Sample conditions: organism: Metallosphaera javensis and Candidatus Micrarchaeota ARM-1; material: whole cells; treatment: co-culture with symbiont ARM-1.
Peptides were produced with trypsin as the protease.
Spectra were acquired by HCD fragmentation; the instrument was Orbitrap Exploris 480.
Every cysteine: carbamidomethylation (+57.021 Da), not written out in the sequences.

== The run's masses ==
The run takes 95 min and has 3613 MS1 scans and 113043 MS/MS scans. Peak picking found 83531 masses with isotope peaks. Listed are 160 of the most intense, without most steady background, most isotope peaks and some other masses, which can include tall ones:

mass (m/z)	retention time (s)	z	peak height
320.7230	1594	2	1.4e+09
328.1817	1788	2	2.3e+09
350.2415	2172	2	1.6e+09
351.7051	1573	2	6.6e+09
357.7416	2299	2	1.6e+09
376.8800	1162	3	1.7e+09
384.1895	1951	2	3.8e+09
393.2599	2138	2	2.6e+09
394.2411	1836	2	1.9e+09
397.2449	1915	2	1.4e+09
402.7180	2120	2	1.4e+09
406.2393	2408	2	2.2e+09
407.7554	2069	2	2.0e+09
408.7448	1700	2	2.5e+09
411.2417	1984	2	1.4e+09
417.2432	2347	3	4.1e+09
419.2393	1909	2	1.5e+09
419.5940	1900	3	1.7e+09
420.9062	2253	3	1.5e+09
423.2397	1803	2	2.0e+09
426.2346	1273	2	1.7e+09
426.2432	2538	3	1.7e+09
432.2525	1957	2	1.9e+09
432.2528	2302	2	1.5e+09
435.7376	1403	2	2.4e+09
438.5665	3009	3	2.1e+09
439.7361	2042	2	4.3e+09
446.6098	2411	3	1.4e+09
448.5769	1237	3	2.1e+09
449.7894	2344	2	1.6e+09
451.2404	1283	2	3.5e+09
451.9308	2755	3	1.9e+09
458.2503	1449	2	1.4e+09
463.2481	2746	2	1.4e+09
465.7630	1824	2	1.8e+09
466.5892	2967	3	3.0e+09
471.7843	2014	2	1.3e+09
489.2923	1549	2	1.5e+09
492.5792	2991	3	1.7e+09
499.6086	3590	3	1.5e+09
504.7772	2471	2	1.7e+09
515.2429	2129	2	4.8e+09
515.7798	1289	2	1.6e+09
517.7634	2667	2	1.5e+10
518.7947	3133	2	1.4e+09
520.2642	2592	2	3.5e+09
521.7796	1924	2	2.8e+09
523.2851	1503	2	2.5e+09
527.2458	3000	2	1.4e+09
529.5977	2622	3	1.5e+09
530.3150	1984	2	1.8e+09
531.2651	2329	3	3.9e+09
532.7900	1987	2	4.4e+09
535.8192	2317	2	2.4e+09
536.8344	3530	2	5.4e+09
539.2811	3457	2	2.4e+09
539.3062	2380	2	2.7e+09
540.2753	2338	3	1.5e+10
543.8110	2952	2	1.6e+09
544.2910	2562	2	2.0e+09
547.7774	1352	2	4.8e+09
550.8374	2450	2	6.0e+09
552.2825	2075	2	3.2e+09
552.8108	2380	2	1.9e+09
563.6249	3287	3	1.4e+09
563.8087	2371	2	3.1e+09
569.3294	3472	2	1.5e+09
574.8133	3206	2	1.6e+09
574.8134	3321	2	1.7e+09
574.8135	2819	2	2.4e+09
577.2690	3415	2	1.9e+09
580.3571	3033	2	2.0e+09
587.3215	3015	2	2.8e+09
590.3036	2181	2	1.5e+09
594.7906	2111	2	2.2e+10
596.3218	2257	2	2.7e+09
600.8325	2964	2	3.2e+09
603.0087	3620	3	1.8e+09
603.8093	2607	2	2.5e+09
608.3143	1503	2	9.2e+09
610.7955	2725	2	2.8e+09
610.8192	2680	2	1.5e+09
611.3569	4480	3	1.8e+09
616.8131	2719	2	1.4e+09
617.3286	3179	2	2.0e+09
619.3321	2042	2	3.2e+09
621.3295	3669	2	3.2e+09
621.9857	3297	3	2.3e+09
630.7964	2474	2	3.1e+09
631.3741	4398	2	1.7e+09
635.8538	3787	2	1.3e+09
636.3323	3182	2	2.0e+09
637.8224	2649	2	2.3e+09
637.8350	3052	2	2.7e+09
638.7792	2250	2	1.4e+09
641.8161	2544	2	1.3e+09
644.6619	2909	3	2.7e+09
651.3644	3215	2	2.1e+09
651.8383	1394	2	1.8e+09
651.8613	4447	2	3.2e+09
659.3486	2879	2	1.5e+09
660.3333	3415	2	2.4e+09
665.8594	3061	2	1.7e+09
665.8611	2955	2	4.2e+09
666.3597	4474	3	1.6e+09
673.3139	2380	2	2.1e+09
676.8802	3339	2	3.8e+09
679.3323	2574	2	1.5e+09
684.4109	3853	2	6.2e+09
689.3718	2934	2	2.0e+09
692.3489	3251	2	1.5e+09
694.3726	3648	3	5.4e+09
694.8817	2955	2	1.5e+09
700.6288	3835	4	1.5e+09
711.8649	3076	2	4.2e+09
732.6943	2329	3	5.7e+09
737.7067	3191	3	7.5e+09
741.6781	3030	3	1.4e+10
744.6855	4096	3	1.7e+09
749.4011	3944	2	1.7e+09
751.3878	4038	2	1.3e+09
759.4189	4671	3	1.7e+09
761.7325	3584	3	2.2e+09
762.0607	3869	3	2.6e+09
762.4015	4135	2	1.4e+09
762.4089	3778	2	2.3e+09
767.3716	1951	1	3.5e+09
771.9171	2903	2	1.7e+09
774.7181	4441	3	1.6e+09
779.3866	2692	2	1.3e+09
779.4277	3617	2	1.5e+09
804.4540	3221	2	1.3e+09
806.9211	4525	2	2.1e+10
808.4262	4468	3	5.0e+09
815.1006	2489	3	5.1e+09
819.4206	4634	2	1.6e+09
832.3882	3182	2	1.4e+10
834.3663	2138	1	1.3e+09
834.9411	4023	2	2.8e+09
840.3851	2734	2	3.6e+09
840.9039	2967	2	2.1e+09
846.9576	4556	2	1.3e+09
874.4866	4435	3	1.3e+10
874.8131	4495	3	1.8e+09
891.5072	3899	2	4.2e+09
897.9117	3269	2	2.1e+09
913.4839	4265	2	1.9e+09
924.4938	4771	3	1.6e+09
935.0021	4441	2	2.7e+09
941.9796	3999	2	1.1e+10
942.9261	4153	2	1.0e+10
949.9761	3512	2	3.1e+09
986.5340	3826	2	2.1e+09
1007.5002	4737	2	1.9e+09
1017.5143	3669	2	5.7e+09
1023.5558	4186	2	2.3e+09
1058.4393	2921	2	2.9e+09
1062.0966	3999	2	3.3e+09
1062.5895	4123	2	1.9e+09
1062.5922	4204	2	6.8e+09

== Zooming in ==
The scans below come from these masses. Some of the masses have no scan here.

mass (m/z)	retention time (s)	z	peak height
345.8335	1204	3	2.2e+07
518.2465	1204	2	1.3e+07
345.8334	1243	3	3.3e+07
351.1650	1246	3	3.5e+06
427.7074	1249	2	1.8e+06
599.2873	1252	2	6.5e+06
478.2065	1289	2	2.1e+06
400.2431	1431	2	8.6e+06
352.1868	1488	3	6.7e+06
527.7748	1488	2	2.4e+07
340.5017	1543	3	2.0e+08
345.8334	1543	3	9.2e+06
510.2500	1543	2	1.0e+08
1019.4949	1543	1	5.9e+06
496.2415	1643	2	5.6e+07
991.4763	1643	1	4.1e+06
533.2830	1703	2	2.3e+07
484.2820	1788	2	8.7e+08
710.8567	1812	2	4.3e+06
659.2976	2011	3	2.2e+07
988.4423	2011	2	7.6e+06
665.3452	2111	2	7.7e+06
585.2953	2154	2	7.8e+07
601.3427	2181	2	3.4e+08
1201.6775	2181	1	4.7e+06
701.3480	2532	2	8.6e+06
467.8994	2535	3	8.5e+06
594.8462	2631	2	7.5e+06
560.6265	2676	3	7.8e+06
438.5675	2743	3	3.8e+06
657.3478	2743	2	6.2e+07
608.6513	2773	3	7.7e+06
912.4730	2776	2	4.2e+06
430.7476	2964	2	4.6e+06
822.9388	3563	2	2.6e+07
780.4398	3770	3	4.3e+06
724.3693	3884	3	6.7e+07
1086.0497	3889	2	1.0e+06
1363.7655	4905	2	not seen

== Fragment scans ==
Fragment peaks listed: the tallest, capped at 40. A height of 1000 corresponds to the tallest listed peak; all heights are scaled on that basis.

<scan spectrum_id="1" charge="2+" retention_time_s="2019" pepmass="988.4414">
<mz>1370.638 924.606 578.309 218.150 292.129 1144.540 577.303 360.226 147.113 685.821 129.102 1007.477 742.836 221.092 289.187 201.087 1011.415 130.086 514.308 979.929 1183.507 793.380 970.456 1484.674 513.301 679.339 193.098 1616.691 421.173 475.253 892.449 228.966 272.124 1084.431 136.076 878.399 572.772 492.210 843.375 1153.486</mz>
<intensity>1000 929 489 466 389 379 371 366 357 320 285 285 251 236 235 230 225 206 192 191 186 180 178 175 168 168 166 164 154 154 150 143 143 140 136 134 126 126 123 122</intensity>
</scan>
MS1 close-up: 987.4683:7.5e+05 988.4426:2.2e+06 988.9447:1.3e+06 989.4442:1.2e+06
Shortlist:
- GYAEANPEHDVNGFDAAAK	99%
Matched peaks: 129.102: y1-H2O; 130.086: y1-NH3; 136.076: imm. Y; 147.113: y1; 193.098: a2; 201.087: AE internal; 218.150: y2; 221.092: b2; 272.124: AEA internal; 289.187: y3; 292.129: b3; 360.226: y4; 421.173: b4; 475.253: y5; 492.210: b5; 572.772: y11²⁺; 679.339: y7; 685.821: y13²⁺; 742.836: y14²⁺; 793.380: y8; 878.399: y17²⁺; 892.449: y9; 979.929: parent-NH3²⁺; 1007.477: y10; 1084.431: b10; 1144.540: y11; 1183.507: b11; 1370.638: y13; 1484.674: y14

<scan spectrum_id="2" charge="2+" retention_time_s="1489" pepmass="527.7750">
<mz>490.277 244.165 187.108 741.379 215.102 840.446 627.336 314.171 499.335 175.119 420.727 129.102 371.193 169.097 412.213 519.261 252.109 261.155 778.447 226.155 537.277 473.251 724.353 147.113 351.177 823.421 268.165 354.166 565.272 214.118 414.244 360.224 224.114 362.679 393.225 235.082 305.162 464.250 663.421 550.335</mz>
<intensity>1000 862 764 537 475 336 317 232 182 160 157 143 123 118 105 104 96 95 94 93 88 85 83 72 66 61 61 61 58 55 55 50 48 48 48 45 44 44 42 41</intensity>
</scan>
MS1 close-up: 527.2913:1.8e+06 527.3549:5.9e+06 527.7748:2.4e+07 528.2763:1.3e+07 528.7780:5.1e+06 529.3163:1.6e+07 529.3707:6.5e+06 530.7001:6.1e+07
Shortlist:
- DVVNHPAFR	99%
Matched peaks: 169.097: PA internal; 175.119: y1; 187.108: a2; 214.118: VN internal; 215.102: b2; 224.114: NH-CO internal; 252.109: NH internal; 305.162: y2-NH3; 314.171: b3; 351.177: VNH internal; 362.679: y6-NH3²⁺; 371.193: y6²⁺; 393.225: y3; 412.213: y7-NH3²⁺; 420.727: y7²⁺; 473.251: y4-NH3; 490.277: y4; 519.261: parent-NH3²⁺; 537.277: a5; 565.272: b5; 627.336: y5; 724.353: y6-NH3; 741.379: y6; 823.421: y7-NH3; 840.446: y7

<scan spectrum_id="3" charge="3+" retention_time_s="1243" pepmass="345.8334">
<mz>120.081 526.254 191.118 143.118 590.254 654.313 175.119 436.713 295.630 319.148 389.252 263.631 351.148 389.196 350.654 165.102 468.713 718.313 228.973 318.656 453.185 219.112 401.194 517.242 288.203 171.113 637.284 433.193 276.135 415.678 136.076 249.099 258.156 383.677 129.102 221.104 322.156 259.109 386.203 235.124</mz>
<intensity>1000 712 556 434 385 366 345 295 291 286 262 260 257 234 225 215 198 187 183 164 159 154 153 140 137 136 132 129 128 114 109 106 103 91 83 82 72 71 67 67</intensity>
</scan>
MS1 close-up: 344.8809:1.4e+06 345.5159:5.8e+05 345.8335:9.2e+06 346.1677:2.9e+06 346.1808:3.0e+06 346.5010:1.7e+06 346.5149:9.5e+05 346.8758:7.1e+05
Shortlist:
- VAFQHMM(ox)R	95%
Matched peaks: 120.081: imm. F; 143.118: a2; 171.113: b2; 175.119: y1; 258.156: y2-CH4SO; 263.631: y4-CH4SO²⁺; 295.630: y4²⁺; 322.156: y2; 351.148: y5-NH3²⁺; 389.196: y3-CH4SO; 401.194: y6-CH4SO²⁺; 433.193: y6²⁺; 436.713: y7-CH4SO²⁺; 468.713: y7²⁺; 526.254: y4-CH4SO; 590.254: y4; 654.313: y5-CH4SO; 718.313: y5

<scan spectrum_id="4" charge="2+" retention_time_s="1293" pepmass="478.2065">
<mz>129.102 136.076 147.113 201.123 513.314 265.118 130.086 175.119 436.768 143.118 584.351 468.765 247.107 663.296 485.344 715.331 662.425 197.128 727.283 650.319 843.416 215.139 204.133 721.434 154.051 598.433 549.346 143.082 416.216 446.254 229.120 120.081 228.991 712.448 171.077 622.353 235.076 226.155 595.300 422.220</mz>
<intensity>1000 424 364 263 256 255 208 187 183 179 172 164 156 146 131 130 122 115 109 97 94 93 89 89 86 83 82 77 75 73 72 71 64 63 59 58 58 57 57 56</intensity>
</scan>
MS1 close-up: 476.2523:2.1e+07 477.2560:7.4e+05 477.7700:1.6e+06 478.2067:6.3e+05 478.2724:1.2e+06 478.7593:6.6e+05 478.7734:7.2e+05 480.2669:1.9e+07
Shortlist:
- VEGM(ox)GGMMK	50%
- VEGMGGMM(ox)K	20%
- VEGMGGM(ox)MK	20%
Matched peaks under the best match: 129.102: y1-H2O; 130.086: y1-NH3; 147.113: y1; 201.123: a2; 229.120: b2; 663.296: y7-CH4SO; 727.283: y7

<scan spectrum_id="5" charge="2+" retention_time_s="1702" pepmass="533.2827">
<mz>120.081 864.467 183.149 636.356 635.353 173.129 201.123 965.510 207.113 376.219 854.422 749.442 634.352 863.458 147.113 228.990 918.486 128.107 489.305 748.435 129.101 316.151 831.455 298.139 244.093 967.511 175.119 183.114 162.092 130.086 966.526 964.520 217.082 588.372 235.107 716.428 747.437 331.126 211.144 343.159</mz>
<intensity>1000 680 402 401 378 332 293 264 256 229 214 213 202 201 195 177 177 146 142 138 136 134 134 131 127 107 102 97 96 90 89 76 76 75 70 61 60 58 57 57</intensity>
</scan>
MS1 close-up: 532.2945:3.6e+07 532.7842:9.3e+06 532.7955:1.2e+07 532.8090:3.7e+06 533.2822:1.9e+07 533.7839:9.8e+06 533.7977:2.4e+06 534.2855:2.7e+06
Shortlist:
- FSDQVITQK	99%
Matched peaks: 120.081: imm. F; 129.101: y1-H2O; 130.086: y1-NH3; 147.113: y1; 207.113: a2; 235.107: b2; 331.126: SDQ internal; 343.159: DQV internal; 376.219: y3; 489.305: y4; 588.372: y5; 716.428: y6; 831.455: y7; 918.486: y8

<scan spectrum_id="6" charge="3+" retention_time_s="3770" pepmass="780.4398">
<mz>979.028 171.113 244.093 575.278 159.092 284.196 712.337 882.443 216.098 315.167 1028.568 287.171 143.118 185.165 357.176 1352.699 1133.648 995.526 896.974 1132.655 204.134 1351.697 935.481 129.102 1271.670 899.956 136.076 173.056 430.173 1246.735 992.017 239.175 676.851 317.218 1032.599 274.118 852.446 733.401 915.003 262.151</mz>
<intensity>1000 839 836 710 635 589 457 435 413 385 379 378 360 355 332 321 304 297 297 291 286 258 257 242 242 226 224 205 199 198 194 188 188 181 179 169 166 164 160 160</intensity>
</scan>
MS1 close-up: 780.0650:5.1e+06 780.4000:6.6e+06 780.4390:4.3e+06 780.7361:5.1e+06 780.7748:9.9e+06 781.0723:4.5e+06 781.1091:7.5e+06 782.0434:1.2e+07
Shortlist:
- VALVGADVYRPAALEQLQQIGK	90%
Matched peaks: 129.102: y1-H2O; 136.076: imm. Y; 143.118: a2; 171.113: b2; 204.134: y2; 244.093: GAD internal; 284.196: b3; 287.171: y5²⁺; 317.218: y3; 915.003: y16²⁺; 979.028: y18²⁺; 1028.568: y19²⁺

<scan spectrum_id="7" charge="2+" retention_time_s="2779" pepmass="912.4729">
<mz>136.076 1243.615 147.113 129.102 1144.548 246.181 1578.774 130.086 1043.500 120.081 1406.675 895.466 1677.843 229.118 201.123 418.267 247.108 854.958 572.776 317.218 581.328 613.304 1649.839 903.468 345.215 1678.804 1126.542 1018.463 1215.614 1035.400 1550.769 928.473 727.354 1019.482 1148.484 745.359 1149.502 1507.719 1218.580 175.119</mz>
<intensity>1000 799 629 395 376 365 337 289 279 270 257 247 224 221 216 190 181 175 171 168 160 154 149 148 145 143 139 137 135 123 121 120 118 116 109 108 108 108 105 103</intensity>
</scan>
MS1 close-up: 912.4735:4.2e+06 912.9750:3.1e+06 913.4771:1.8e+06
Shortlist:
- DLVTVREDDTVYTAVK	99%
Matched peaks: 129.102: y1-H2O; 130.086: y1-NH3; 136.076: imm. Y; 147.113: y1; 201.123: a2; 229.118: b2; 246.181: y2; 317.218: y3; 418.267: y4; 572.776: b10²⁺; 581.328: y5; 613.304: b11-H2O²⁺; 745.359: b13-H2O²⁺; 854.958: y15²⁺; 903.468: parent-H2O²⁺; 928.473: b8; 1043.500: b9; 1126.542: b10-H2O; 1144.548: b10; 1215.614: a11; 1243.615: b11; 1406.675: b12; 1507.719: b13; 1550.769: a14; 1578.774: b14; 1649.839: a15; 1677.843: b15

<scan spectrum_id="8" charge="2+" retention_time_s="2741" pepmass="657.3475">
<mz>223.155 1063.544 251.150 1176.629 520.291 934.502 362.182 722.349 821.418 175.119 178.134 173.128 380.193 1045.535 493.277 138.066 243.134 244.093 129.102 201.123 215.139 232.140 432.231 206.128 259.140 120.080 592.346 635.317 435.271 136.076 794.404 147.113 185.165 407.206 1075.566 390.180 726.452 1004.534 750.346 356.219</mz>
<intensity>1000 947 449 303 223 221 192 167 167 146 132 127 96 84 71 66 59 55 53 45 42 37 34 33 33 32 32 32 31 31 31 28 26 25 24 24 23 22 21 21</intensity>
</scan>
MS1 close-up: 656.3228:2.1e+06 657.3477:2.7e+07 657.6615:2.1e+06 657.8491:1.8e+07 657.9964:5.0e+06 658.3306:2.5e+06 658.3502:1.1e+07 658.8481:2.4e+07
Shortlist:
- HIELVSDIMTR	99%
Matched peaks: 175.119: y1; 215.139: IE-CO internal; 223.155: a2; 243.134: IE internal; 251.150: b2; 259.140: y2-NH3; 356.219: IEL internal; 362.182: b3-H2O; 380.193: b3; 390.180: y3-NH3; 407.206: y3; 493.277: b4; 520.291: y4; 592.346: b5; 635.317: y5; 722.349: y6; 794.404: b7; 821.418: y7; 934.502: y8; 1045.535: y9-H2O; 1063.544: y9; 1176.629: y10

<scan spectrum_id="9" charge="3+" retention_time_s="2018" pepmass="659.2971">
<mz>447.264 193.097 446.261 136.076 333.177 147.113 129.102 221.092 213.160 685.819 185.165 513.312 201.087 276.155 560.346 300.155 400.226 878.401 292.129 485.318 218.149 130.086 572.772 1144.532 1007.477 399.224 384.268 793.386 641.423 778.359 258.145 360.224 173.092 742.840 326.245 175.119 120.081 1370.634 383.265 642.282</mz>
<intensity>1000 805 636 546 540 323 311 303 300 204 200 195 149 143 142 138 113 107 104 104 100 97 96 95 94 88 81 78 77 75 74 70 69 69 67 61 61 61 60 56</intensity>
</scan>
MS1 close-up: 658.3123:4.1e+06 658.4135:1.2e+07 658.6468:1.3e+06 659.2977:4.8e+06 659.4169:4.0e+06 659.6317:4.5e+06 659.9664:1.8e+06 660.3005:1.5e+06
Same neutral mass as scan 1, at another charge and at about the same time. Recurring here: scan 1's y8, y10, y11, y11²⁺, y13, y13²⁺, y14²⁺ and y17²⁺.
Shortlist:
- GYAEANPEHDVNGFDAAAK	99%
Matched peaks: 120.081: imm. F; 129.102: y1-H2O; 130.086: y1-NH3; 136.076: imm. Y; 147.113: y1; 173.092: AE-CO internal; 193.097: a2; 201.087: AE internal; 218.149: y2; 221.092: b2; 292.129: b3; 360.224: y4; 572.772: y11²⁺; 685.819: y13²⁺; 742.840: y14²⁺; 778.359: y15²⁺; 793.386: y8; 878.401: y17²⁺; 1007.477: y10; 1144.532: y11; 1370.634: y13

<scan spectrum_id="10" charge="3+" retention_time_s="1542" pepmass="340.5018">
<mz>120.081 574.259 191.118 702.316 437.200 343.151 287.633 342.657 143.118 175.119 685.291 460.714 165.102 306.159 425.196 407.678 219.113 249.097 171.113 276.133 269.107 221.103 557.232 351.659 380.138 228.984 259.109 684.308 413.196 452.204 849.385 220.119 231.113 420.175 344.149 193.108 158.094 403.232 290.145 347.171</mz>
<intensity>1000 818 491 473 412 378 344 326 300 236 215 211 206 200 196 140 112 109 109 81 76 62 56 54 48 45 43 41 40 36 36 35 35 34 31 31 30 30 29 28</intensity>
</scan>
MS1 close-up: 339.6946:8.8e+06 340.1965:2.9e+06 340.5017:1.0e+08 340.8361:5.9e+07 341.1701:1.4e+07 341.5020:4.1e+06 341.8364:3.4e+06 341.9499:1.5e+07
Compared with scan 3, the neutral mass is about 15.99 Da lighter. The peaks in common include scan 3's b2 and y1. Moved by the same mass, divided by the ion's charge: that scan's y2 to 306.159, y4 to 574.259, y4²⁺ to 287.633, y5 to 702.316, y6²⁺ to 425.196.
Shortlist:
- VAFQHMMR	99%
Matched peaks: 120.081: imm. F; 143.118: a2; 158.094: y1-NH3; 171.113: b2; 175.119: y1; 191.118: AF-CO internal; 219.113: AF internal; 269.107: HM internal; 276.133: FQ internal; 287.633: y4²⁺; 306.159: y2; 343.151: y5-NH3²⁺; 347.171: AFQ internal; 351.659: y5²⁺; 413.196: FQH internal; 420.175: y3-NH3; 425.196: y6²⁺; 437.200: y3; 452.204: y7-NH3²⁺; 460.714: y7²⁺; 557.232: y4-NH3; 574.259: y4; 685.291: y5-NH3; 702.316: y5; 849.385: y6

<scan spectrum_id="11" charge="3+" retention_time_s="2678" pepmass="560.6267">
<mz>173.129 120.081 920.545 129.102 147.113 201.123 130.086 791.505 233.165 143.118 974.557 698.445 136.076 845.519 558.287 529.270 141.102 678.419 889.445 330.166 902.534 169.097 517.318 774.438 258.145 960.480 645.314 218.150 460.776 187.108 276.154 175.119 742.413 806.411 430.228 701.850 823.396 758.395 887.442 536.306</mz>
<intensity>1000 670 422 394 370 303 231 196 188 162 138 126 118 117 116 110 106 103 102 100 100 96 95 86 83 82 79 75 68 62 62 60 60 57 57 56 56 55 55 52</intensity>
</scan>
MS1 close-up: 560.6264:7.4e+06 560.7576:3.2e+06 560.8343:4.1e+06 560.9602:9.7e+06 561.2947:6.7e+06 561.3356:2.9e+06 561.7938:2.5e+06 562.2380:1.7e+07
Shortlist:
- FLQEFKELSPDQAK	90%
Matched peaks: 120.081: imm. F; 129.102: y1-H2O; 130.086: y1-NH3; 147.113: y1; 201.123: y2-NH3; 218.150: y2; 233.165: a2; 330.166: ELS internal; 558.287: y5; 645.314: y6; 701.850: y12-NH3²⁺; 758.395: y7; 887.442: y8

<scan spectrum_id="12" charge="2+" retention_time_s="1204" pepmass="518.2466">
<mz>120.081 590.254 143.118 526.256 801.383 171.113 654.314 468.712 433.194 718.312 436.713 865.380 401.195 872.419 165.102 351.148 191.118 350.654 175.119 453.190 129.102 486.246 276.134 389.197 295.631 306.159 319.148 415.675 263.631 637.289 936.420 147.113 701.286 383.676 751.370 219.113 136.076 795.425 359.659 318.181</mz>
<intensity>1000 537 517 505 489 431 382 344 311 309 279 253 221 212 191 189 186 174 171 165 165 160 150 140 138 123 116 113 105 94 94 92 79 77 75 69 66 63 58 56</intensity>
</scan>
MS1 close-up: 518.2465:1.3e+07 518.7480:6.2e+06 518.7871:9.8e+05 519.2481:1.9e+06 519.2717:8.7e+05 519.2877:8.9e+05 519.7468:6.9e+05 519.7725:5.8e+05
The same neutral mass as scan 3, in a different charge state. A modification may sit on another residue here, which would move the fragments between the two sites. Recurring here: scan 3's b2, y1, y4, y4²⁺, y5, y6²⁺ and y7²⁺.
Shortlist:
- VAFQHM(ox)MR	90%
- VAFQHMM(ox)R	10%
Matched peaks under the best match: 120.081: imm. F; 143.118: a2; 171.113: b2; 175.119: y1; 191.118: AF-CO internal; 219.113: AF internal; 263.631: y4-CH4SO²⁺; 276.134: FQ internal; 295.631: y4²⁺; 306.159: y2; 318.181: b3; 351.148: y5-NH3²⁺; 359.659: y5²⁺; 389.197: y3-CH4SO; 401.195: y6-CH4SO²⁺; 433.194: y6²⁺; 436.713: y7-CH4SO²⁺; 468.712: y7²⁺; 486.246: parent-CH4SO²⁺; 526.256: y4-CH4SO; 590.254: y4; 654.314: y5-CH4SO; 701.286: y5-NH3; 718.312: y5; 801.383: y6-CH4SO; 865.380: y6; 872.419: y7-CH4SO; 936.420: y7

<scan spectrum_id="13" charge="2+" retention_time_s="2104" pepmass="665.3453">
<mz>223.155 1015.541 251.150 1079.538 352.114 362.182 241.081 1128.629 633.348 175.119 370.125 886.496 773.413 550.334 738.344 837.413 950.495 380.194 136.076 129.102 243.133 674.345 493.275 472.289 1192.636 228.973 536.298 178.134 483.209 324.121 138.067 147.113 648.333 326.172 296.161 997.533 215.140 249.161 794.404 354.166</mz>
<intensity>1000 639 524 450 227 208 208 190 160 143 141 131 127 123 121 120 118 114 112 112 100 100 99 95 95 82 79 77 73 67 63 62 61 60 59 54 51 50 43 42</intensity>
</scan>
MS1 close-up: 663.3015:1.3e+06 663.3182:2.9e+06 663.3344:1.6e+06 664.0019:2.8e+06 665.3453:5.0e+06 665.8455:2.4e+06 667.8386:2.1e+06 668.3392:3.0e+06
Compared with scan 8, the neutral mass is about 16.00 Da heavier. Recurring here: scan 8's b2, b3, b4, b7 and y1. Moved by the same mass: that scan's y6 to 738.344, y7 to 837.413, y8 to 950.495, y9 to 1079.538, y10 to 1192.636.
Shortlist:
- HIELVSDIM(ox)TR	99%
Matched peaks: 175.119: y1; 215.140: IE-CO internal; 223.155: a2; 243.133: IE internal; 251.150: b2; 362.182: b3-H2O; 380.194: b3; 472.289: y4-CH4SO; 493.275: b4; 633.348: parent-CH4SO²⁺; 674.345: y6-CH4SO; 738.344: y6; 773.413: y7-CH4SO; 794.404: b7; 837.413: y7; 886.496: y8-CH4SO; 950.495: y8; 1015.541: y9-CH4SO; 1079.538: y9; 1128.629: y10-CH4SO; 1192.636: y10

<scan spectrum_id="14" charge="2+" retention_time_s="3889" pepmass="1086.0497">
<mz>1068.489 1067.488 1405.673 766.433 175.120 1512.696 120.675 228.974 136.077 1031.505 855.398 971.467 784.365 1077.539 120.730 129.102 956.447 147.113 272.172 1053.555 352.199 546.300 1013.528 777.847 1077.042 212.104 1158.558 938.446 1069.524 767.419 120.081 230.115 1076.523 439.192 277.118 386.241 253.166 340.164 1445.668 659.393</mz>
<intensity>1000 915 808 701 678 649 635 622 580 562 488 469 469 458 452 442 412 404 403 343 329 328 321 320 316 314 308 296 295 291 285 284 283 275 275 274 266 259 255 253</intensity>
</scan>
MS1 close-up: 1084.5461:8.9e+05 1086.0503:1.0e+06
Shortlist:
- LRFELPQEGYGDFYIAPR	90%
Matched peaks: 120.081: imm. F; 136.077: imm. Y; 175.120: y1; 253.166: b2-NH3; 272.172: y2; 546.300: b4; 659.393: b5; 766.433: y6; 1013.528: b8; 1053.555: b9-NH3; 1077.042: parent-H2O²⁺; 1077.539: parent-NH3²⁺; 1158.558: y10; 1405.673: b12; 1512.696: y13

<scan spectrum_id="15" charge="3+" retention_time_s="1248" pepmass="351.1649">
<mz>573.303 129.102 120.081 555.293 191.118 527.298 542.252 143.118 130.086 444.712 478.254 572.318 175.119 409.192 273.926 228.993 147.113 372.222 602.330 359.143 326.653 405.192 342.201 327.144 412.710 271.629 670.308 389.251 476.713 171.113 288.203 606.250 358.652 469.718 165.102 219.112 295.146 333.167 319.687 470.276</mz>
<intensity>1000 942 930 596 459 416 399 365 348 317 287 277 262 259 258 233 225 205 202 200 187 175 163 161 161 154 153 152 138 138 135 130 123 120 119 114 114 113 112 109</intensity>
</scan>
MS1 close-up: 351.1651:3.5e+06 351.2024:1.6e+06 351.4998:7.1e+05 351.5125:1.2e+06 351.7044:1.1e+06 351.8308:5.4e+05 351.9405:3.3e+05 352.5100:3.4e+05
Against scan 12, this peptide measures about 15.99 Da heavier. Shared peaks include scan 12's b2 and y1. Moved by the same mass, divided by the ion's charge: that scan's y4 to 606.250, y7²⁺ to 476.713.
Shortlist:
- VAFQHM(ox)M(ox)R	98%
Matched peaks: 120.081: imm. F; 143.118: a2; 171.113: b2; 175.119: y1; 359.143: y5-NH3²⁺; 405.192: y3-CH4SO; 444.712: y7-CH4SO²⁺; 476.713: y7²⁺; 542.252: y4-CH4SO; 606.250: y4; 670.308: y5-CH4SO

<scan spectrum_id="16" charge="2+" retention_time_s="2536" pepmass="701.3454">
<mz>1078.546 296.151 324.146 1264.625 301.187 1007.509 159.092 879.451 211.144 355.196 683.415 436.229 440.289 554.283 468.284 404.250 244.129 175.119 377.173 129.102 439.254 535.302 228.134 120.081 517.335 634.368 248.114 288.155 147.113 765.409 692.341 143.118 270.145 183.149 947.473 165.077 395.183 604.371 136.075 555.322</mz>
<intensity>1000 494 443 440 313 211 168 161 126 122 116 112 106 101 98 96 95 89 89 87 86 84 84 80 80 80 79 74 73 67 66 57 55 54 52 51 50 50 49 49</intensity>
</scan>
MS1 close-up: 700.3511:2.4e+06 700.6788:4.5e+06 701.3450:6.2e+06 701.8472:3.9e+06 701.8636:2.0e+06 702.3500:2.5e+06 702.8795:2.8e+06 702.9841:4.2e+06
Shortlist:
- HWAQNMVVGFGR	99%
Matched peaks: 120.081: imm. F; 159.092: imm. W; 175.119: y1; 296.151: a2; 324.146: b2; 377.173: b3-H2O; 395.183: b3; 436.229: y4; 535.302: y5; 634.368: y6; 692.341: parent-H2O²⁺; 765.409: y7; 879.451: y8; 1007.509: y9; 1078.546: y10; 1264.625: y11

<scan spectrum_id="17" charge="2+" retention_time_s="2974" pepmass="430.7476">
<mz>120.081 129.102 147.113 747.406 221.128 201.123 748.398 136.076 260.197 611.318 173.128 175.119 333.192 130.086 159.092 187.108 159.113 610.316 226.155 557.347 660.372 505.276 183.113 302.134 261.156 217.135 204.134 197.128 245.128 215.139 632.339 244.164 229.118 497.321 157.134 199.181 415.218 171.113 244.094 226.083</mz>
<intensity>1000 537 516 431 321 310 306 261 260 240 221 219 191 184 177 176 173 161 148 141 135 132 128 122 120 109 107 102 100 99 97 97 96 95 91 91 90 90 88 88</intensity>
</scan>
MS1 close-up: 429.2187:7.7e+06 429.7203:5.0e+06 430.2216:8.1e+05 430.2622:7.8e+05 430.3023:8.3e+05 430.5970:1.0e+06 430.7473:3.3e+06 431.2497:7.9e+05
Shortlist:
- ISVDLWK	85%
Matched peaks: 129.102: y1-H2O; 130.086: y1-NH3; 147.113: y1; 159.092: imm. W; 173.128: a2; 183.113: b2-H2O; 201.123: b2; 302.134: SVD internal; 333.192: y2; 415.218: b4; 660.372: y5; 747.406: y6

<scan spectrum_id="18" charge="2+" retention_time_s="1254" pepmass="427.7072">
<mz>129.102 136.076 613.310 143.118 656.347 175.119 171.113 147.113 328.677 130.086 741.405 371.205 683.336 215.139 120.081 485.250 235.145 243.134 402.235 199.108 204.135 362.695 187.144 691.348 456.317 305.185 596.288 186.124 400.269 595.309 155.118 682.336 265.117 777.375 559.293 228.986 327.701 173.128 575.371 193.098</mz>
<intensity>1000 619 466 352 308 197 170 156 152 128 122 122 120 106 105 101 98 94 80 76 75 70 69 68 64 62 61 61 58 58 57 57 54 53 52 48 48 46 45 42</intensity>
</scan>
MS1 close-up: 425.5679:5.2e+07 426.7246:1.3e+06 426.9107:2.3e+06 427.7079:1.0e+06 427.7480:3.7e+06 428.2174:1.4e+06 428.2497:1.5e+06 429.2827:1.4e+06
Shortlist:
- YGMTPSAK	80%
Matched peaks: 129.102: y1-H2O; 130.086: y1-NH3; 136.076: imm. Y; 147.113: y1; 193.098: a2; 305.185: y3; 402.235: y4; 691.348: y7

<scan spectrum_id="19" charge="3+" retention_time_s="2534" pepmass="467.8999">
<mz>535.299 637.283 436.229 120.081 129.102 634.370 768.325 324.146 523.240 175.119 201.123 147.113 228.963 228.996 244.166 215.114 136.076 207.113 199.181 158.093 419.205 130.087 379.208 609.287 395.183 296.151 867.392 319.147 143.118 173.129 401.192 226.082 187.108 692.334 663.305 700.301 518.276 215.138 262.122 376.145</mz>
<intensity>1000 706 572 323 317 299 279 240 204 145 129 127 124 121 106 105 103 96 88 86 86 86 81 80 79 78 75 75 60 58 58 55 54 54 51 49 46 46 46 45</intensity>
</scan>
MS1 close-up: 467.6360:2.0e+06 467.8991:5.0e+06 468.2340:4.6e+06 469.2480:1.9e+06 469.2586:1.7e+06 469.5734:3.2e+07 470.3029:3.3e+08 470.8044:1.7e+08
Same neutral mass as scan 16, at another charge and at about the same time. Recurring here: that scan's b2, b3, y1, y4, y5 and y6.
Shortlist:
- HWAQNMVVGFGR	99%
Matched peaks: 120.081: imm. F; 158.093: y1-NH3; 175.119: y1; 215.114: y2-NH3; 262.122: b4²⁺; 296.151: a2; 319.147: b5²⁺; 324.146: b2; 379.208: y3; 395.183: b3; 419.205: y4-NH3; 436.229: y4; 518.276: y5-NH3; 523.240: b4; 535.299: y5; 609.287: a5; 634.370: y6; 637.283: b5; 768.325: b6; 867.392: b7

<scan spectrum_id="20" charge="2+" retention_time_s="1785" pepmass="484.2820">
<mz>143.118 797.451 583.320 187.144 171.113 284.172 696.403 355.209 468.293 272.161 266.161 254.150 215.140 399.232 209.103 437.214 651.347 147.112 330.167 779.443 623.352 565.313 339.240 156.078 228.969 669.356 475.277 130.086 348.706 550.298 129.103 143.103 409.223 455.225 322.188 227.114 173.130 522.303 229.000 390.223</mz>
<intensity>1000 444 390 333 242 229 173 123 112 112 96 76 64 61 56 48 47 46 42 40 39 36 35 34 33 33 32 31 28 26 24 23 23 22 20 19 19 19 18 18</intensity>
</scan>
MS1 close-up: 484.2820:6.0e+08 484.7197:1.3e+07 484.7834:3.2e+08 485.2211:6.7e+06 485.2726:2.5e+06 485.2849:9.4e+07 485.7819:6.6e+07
Shortlist:
- K(me)EHLVEAK	40%
Matched peaks: 129.103: y1-H2O; 130.086: y1-NH3; 147.112: y1; 254.150: b2-H2O; 272.161: b2; 330.167: y3-NH3; 348.706: y6²⁺; 409.223: b3; 475.277: parent-H2O²⁺; 522.303: b4; 696.403: y6

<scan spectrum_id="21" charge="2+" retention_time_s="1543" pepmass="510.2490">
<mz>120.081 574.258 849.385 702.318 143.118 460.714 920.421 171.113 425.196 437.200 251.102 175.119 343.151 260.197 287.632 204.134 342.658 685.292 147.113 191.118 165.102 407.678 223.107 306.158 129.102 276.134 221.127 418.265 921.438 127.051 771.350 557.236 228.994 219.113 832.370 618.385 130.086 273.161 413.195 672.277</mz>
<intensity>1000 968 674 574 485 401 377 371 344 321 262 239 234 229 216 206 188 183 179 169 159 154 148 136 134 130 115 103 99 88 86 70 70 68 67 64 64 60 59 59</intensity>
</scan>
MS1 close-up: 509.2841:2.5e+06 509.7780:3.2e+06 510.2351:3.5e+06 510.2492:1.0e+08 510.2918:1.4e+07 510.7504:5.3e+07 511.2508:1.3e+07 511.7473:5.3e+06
Same neutral mass as scan 10, in a different charge state and at about the same time. The peaks in common include that scan's y2, y3, y4, y4²⁺, y5, y6, y6²⁺ and y7²⁺.
Shortlist:
- VAFQHMMR	99%
Matched peaks: 120.081: imm. F; 143.118: a2; 171.113: b2; 175.119: y1; 191.118: AF-CO internal; 219.113: AF internal; 276.134: FQ internal; 287.632: y4²⁺; 306.158: y2; 343.151: y5-NH3²⁺; 413.195: FQH internal; 425.196: y6²⁺; 437.200: y3; 460.714: y7²⁺; 557.236: y4-NH3; 574.258: y4; 685.292: y5-NH3; 702.318: y5; 849.385: y6; 920.421: y7

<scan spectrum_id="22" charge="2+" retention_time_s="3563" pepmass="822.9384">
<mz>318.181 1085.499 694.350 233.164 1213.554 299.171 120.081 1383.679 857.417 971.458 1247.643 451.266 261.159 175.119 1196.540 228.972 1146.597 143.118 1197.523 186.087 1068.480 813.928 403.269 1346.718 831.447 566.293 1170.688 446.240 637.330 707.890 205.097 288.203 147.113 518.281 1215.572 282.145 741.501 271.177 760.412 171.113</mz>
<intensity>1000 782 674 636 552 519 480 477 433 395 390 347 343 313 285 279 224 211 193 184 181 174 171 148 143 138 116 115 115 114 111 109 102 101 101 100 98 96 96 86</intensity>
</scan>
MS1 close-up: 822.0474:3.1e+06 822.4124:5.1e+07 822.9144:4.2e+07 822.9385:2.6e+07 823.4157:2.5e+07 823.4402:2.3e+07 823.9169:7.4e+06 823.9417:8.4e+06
Shortlist:
- QGLVTSDIALEEIEK	99%
Matched peaks: 147.113: y1; 186.087: b2; 271.177: a3; 282.145: b3-NH3; 299.171: b3; 518.281: y4; 760.412: y6; 813.928: parent-H2O²⁺; 831.447: y7; 1146.597: y10; 1247.643: y11; 1346.718: y12

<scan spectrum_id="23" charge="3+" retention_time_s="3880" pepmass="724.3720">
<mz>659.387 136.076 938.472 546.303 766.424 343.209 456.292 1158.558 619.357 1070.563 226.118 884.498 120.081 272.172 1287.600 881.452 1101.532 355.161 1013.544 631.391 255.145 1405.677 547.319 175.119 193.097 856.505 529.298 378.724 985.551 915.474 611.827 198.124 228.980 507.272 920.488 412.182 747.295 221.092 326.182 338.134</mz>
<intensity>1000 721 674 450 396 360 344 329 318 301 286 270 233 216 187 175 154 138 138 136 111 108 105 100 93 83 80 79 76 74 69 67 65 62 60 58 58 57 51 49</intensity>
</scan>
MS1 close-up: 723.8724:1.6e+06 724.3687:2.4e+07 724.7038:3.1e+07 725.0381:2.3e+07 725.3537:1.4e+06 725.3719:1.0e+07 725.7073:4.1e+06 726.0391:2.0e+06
The same neutral mass as scan 14, at another charge and at about the same time. Recurring here: scan 14's b4, b5, b8, b12, y1, y2, y6 and y10.
Shortlist:
- LRFELPQEGYGDFYIAPR	99%
Matched peaks: 120.081: imm. F; 136.076: imm. Y; 175.119: y1; 193.097: GY-CO internal; 198.124: PQ-CO internal; 221.092: GY internal; 226.118: PQ internal; 255.145: y2-NH3; 272.172: y2; 326.182: y3-NH3; 343.209: y3; 355.161: PQE internal; 378.724: b6²⁺; 412.182: PQEG internal; 456.292: y4; 507.272: b8²⁺; 546.303: b4; 619.357: y5; 631.391: a5; 659.387: b5; 766.424: y6; 856.505: a7; 881.452: y7; 884.498: b7; 938.472: y8; 985.551: a8; 1013.544: b8; 1070.563: b9; 1101.532: y9; 1158.558: y10; 1287.600: y11; 1405.677: b12

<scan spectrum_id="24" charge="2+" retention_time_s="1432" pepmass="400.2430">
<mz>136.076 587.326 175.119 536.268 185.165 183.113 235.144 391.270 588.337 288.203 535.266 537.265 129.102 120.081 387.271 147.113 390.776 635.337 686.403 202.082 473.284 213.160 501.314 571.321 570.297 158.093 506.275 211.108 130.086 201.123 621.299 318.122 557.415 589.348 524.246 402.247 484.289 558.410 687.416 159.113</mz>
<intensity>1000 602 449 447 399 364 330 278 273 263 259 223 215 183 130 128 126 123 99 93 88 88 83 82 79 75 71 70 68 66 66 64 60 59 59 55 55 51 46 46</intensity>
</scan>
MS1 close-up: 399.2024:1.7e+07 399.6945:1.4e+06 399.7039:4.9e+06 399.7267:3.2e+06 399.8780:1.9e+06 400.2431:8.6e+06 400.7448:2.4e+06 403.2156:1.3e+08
Shortlist:
- LVNALNR	98%
Matched peaks: 158.093: y1-NH3; 175.119: y1; 185.165: a2; 213.160: b2; 402.247: y3; 473.284: y4; 570.297: y5-NH3; 587.326: y5

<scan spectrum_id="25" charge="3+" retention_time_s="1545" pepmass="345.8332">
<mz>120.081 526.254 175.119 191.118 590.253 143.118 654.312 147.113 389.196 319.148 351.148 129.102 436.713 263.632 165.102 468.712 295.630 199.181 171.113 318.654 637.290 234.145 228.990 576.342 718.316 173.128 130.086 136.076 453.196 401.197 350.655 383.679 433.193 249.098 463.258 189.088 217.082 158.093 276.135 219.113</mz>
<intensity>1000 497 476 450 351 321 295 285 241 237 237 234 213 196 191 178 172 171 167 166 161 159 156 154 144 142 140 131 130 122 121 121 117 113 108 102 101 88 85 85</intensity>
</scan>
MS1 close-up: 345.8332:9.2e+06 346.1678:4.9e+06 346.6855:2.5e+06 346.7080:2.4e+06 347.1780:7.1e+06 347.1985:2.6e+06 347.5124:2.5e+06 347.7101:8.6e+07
Same precursor as scan 3, but 5 min later. Recurring here: that scan's b2, y1, y4, y4²⁺, y5, y6²⁺ and y7²⁺.
Shortlist:
- VAFQHMM(ox)R	55%
- VAFQHM(ox)MR	40%
Matched peaks under the best match: 120.081: imm. F; 143.118: a2; 158.093: y1-NH3; 171.113: b2; 175.119: y1; 263.632: y4-CH4SO²⁺; 295.630: y4²⁺; 351.148: y5-NH3²⁺; 389.196: y3-CH4SO; 401.197: y6-CH4SO²⁺; 433.193: y6²⁺; 436.713: y7-CH4SO²⁺; 453.196: y3; 468.712: y7²⁺; 526.254: y4-CH4SO; 590.253: y4; 654.312: y5-CH4SO; 718.316: y5

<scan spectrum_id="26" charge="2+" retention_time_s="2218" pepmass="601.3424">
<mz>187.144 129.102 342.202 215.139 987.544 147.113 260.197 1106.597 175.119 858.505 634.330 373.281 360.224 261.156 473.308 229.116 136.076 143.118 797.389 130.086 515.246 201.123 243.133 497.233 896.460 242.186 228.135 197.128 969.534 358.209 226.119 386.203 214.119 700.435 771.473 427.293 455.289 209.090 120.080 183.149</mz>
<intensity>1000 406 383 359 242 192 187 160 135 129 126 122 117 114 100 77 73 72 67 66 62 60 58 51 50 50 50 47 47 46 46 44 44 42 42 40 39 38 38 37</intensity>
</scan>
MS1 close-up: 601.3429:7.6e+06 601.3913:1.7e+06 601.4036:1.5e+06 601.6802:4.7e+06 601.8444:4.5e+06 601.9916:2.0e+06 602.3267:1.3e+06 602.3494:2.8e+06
Shortlist:
- TLESANIIVNK	99%
Matched peaks: 129.102: y1-H2O; 130.086: y1-NH3; 147.113: y1; 187.144: a2; 197.128: b2-H2O; 214.119: VN internal; 215.139: b2; 228.135: NI internal; 243.133: LE internal; 261.156: y2; 360.224: y3; 386.203: SANI internal; 473.308: y4; 700.435: y6; 771.473: y7; 858.505: y8; 969.534: y9-H2O; 987.544: y9

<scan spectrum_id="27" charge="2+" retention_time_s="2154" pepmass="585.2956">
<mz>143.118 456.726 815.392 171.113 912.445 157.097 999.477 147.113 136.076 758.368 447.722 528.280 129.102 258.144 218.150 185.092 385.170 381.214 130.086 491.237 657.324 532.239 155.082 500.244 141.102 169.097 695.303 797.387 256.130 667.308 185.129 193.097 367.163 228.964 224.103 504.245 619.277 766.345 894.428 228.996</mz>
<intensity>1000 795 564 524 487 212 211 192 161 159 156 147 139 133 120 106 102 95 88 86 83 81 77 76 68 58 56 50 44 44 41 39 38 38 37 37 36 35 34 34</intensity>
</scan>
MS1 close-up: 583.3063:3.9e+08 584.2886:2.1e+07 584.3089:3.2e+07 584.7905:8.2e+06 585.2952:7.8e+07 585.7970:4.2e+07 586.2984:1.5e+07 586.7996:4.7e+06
Shortlist: no confident match

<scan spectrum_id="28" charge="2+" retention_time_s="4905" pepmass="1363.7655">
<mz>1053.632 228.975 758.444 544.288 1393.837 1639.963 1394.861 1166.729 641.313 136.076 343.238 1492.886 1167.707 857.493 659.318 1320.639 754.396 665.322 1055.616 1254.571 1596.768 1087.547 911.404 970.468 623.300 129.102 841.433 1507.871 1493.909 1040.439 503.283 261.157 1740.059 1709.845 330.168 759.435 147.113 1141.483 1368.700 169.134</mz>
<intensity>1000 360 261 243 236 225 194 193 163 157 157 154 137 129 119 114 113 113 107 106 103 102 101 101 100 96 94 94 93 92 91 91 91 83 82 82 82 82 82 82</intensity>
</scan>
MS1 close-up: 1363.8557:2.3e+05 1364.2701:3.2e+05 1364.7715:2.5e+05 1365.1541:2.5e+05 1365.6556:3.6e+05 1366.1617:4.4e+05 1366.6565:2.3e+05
Shortlist:
- LETVSEISEVFVNLIPVVGVVNELK	90%
Matched peaks: 129.102: y1-H2O; 147.113: y1; 503.283: y4; 641.313: b6-H2O; 659.318: b6; 754.396: b7-H2O; 758.444: y7; 841.433: b8-H2O; 857.493: y8; 970.468: b9-H2O; 1053.632: y10; 1087.547: b10; 1166.729: y11; 1393.837: y13; 1492.886: y14; 1639.963: y15

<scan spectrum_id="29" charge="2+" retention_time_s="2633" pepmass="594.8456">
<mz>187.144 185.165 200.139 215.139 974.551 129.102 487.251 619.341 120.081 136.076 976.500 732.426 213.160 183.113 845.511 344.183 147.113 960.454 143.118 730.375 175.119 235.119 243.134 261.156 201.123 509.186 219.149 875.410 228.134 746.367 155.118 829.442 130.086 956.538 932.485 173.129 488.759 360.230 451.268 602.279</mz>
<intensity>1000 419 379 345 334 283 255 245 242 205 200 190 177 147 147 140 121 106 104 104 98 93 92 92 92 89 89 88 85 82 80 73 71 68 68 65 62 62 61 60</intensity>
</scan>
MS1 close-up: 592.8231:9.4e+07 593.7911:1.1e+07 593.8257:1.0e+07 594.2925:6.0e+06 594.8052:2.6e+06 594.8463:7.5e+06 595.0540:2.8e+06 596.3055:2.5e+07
Shortlist:
- TIELISNGTIK	99%
Matched peaks: 129.102: y1-H2O; 130.086: y1-NH3; 147.113: y1; 187.144: a2; 215.139: b2; 344.183: b3; 619.341: y6; 732.426: y7; 845.511: y8; 956.538: y9-H2O; 974.551: y9

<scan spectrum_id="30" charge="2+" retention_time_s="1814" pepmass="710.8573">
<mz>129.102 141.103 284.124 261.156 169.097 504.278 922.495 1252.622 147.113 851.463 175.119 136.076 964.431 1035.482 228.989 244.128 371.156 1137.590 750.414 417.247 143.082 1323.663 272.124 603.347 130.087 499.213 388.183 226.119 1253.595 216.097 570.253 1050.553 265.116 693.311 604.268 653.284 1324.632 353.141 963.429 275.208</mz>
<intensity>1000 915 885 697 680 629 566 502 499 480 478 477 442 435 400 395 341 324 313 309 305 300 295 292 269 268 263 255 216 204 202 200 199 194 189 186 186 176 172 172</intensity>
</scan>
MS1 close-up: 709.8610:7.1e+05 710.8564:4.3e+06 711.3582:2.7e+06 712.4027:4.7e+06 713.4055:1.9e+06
Shortlist:
- PADSQATFVSGVNK	99%
Matched peaks: 129.102: y1-H2O; 130.087: y1-NH3; 141.103: a2; 147.113: y1; 169.097: b2; 216.097: SQ internal; 244.128: y2-NH3; 261.156: y2; 284.124: b3; 353.141: b4-H2O; 371.156: b4; 388.183: SQAT internal; 417.247: y4; 499.213: b5; 504.278: y5; 570.253: b6; 603.347: y6; 653.284: b7-H2O; 750.414: y7; 851.463: y8; 922.495: y9; 1050.553: y10; 1137.590: y11; 1252.622: y12; 1323.663: y13

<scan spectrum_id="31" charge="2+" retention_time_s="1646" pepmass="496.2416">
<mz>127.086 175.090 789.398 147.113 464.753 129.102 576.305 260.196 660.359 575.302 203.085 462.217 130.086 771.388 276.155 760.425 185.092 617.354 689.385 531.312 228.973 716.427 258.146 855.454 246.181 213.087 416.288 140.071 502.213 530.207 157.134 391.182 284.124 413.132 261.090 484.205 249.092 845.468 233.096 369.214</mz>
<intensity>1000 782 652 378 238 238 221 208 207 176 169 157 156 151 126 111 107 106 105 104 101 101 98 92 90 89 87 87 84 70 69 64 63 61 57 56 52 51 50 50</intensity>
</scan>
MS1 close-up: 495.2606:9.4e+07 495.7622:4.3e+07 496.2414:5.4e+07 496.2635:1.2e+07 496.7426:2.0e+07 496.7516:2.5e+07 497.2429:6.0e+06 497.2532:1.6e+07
Shortlist:
- AMEEDGVLK	99%
Matched peaks: 129.102: y1-H2O; 130.086: y1-NH3; 147.113: y1; 175.090: a2; 203.085: b2; 233.096: ME-CO internal; 260.196: y2; 261.090: ME internal; 416.288: y4; 531.312: y5; 660.359: y6; 771.388: y7-H2O; 789.398: y7

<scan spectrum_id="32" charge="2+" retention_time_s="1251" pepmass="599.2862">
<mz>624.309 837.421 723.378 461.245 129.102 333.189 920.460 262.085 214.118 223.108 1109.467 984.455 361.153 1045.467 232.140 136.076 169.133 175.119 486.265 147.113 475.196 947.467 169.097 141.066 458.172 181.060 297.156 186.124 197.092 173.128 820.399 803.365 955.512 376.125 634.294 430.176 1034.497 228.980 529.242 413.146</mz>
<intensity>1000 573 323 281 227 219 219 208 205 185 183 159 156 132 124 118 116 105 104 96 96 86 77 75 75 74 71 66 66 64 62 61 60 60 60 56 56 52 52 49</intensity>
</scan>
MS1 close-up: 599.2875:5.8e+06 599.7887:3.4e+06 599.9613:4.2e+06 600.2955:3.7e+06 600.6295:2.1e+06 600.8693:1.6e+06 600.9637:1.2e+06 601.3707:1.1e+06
Shortlist:
- VNM(ox)NVYQTGR	99%
Matched peaks: 136.076: imm. Y; 175.119: y1; 186.124: a2; 197.092: b2-NH3; 214.118: b2; 232.140: y2; 262.085: NM(ox) internal; 297.156: b3-CH4SO; 333.189: y3; 361.153: b3; 458.172: b4-NH3; 461.245: y4; 475.196: b4; 624.309: y5; 723.378: y6; 820.399: y7-NH3; 837.421: y7; 920.460: y8-CH4SO; 984.455: y8; 1034.497: y9-CH4SO

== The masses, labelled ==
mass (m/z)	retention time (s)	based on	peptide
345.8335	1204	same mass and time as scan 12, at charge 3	VAFQHM(ox)MR (site uncertain)
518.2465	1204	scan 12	VAFQHM(ox)MR (site uncertain)
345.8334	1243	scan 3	VAFQHMM(ox)R
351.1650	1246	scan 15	VAFQHM(ox)M(ox)R
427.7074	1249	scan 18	YGMTPSAK (uncertain)
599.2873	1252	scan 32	VNM(ox)NVYQTGR
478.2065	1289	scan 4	VEGM(ox)GGMMK (site uncertain)
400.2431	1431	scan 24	LVNALNR
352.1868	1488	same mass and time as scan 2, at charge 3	DVVNHPAFR
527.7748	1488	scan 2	DVVNHPAFR
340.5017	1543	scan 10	VAFQHMMR
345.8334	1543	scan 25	VAFQHMM(ox)R (site uncertain)
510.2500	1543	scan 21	VAFQHMMR
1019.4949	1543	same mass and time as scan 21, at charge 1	VAFQHMMR
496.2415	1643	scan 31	AMEEDGVLK
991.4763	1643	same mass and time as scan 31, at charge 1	AMEEDGVLK
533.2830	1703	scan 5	FSDQVITQK
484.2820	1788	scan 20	K(me)EHLVEAK (only a guess)
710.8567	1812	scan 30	PADSQATFVSGVNK
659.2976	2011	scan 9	GYAEANPEHDVNGFDAAAK
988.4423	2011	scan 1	GYAEANPEHDVNGFDAAAK
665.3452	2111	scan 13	HIELVSDIM(ox)TR
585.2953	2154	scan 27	unknown
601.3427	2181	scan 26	TLESANIIVNK
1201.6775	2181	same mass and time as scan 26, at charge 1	TLESANIIVNK
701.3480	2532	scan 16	HWAQNMVVGFGR
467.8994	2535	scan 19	HWAQNMVVGFGR
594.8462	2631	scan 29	TIELISNGTIK
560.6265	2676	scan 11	FLQEFKELSPDQAK
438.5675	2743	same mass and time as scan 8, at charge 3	HIELVSDIMTR
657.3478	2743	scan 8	HIELVSDIMTR
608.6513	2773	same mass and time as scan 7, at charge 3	DLVTVREDDTVYTAVK
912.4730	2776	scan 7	DLVTVREDDTVYTAVK
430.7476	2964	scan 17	ISVDLWK
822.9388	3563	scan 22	QGLVTSDIALEEIEK
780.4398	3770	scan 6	VALVGADVYRPAALEQLQQIGK
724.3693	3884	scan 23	LRFELPQEGYGDFYIAPR
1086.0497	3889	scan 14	LRFELPQEGYGDFYIAPR
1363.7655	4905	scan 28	LETVSEISEVFVNLIPVVGVVNELK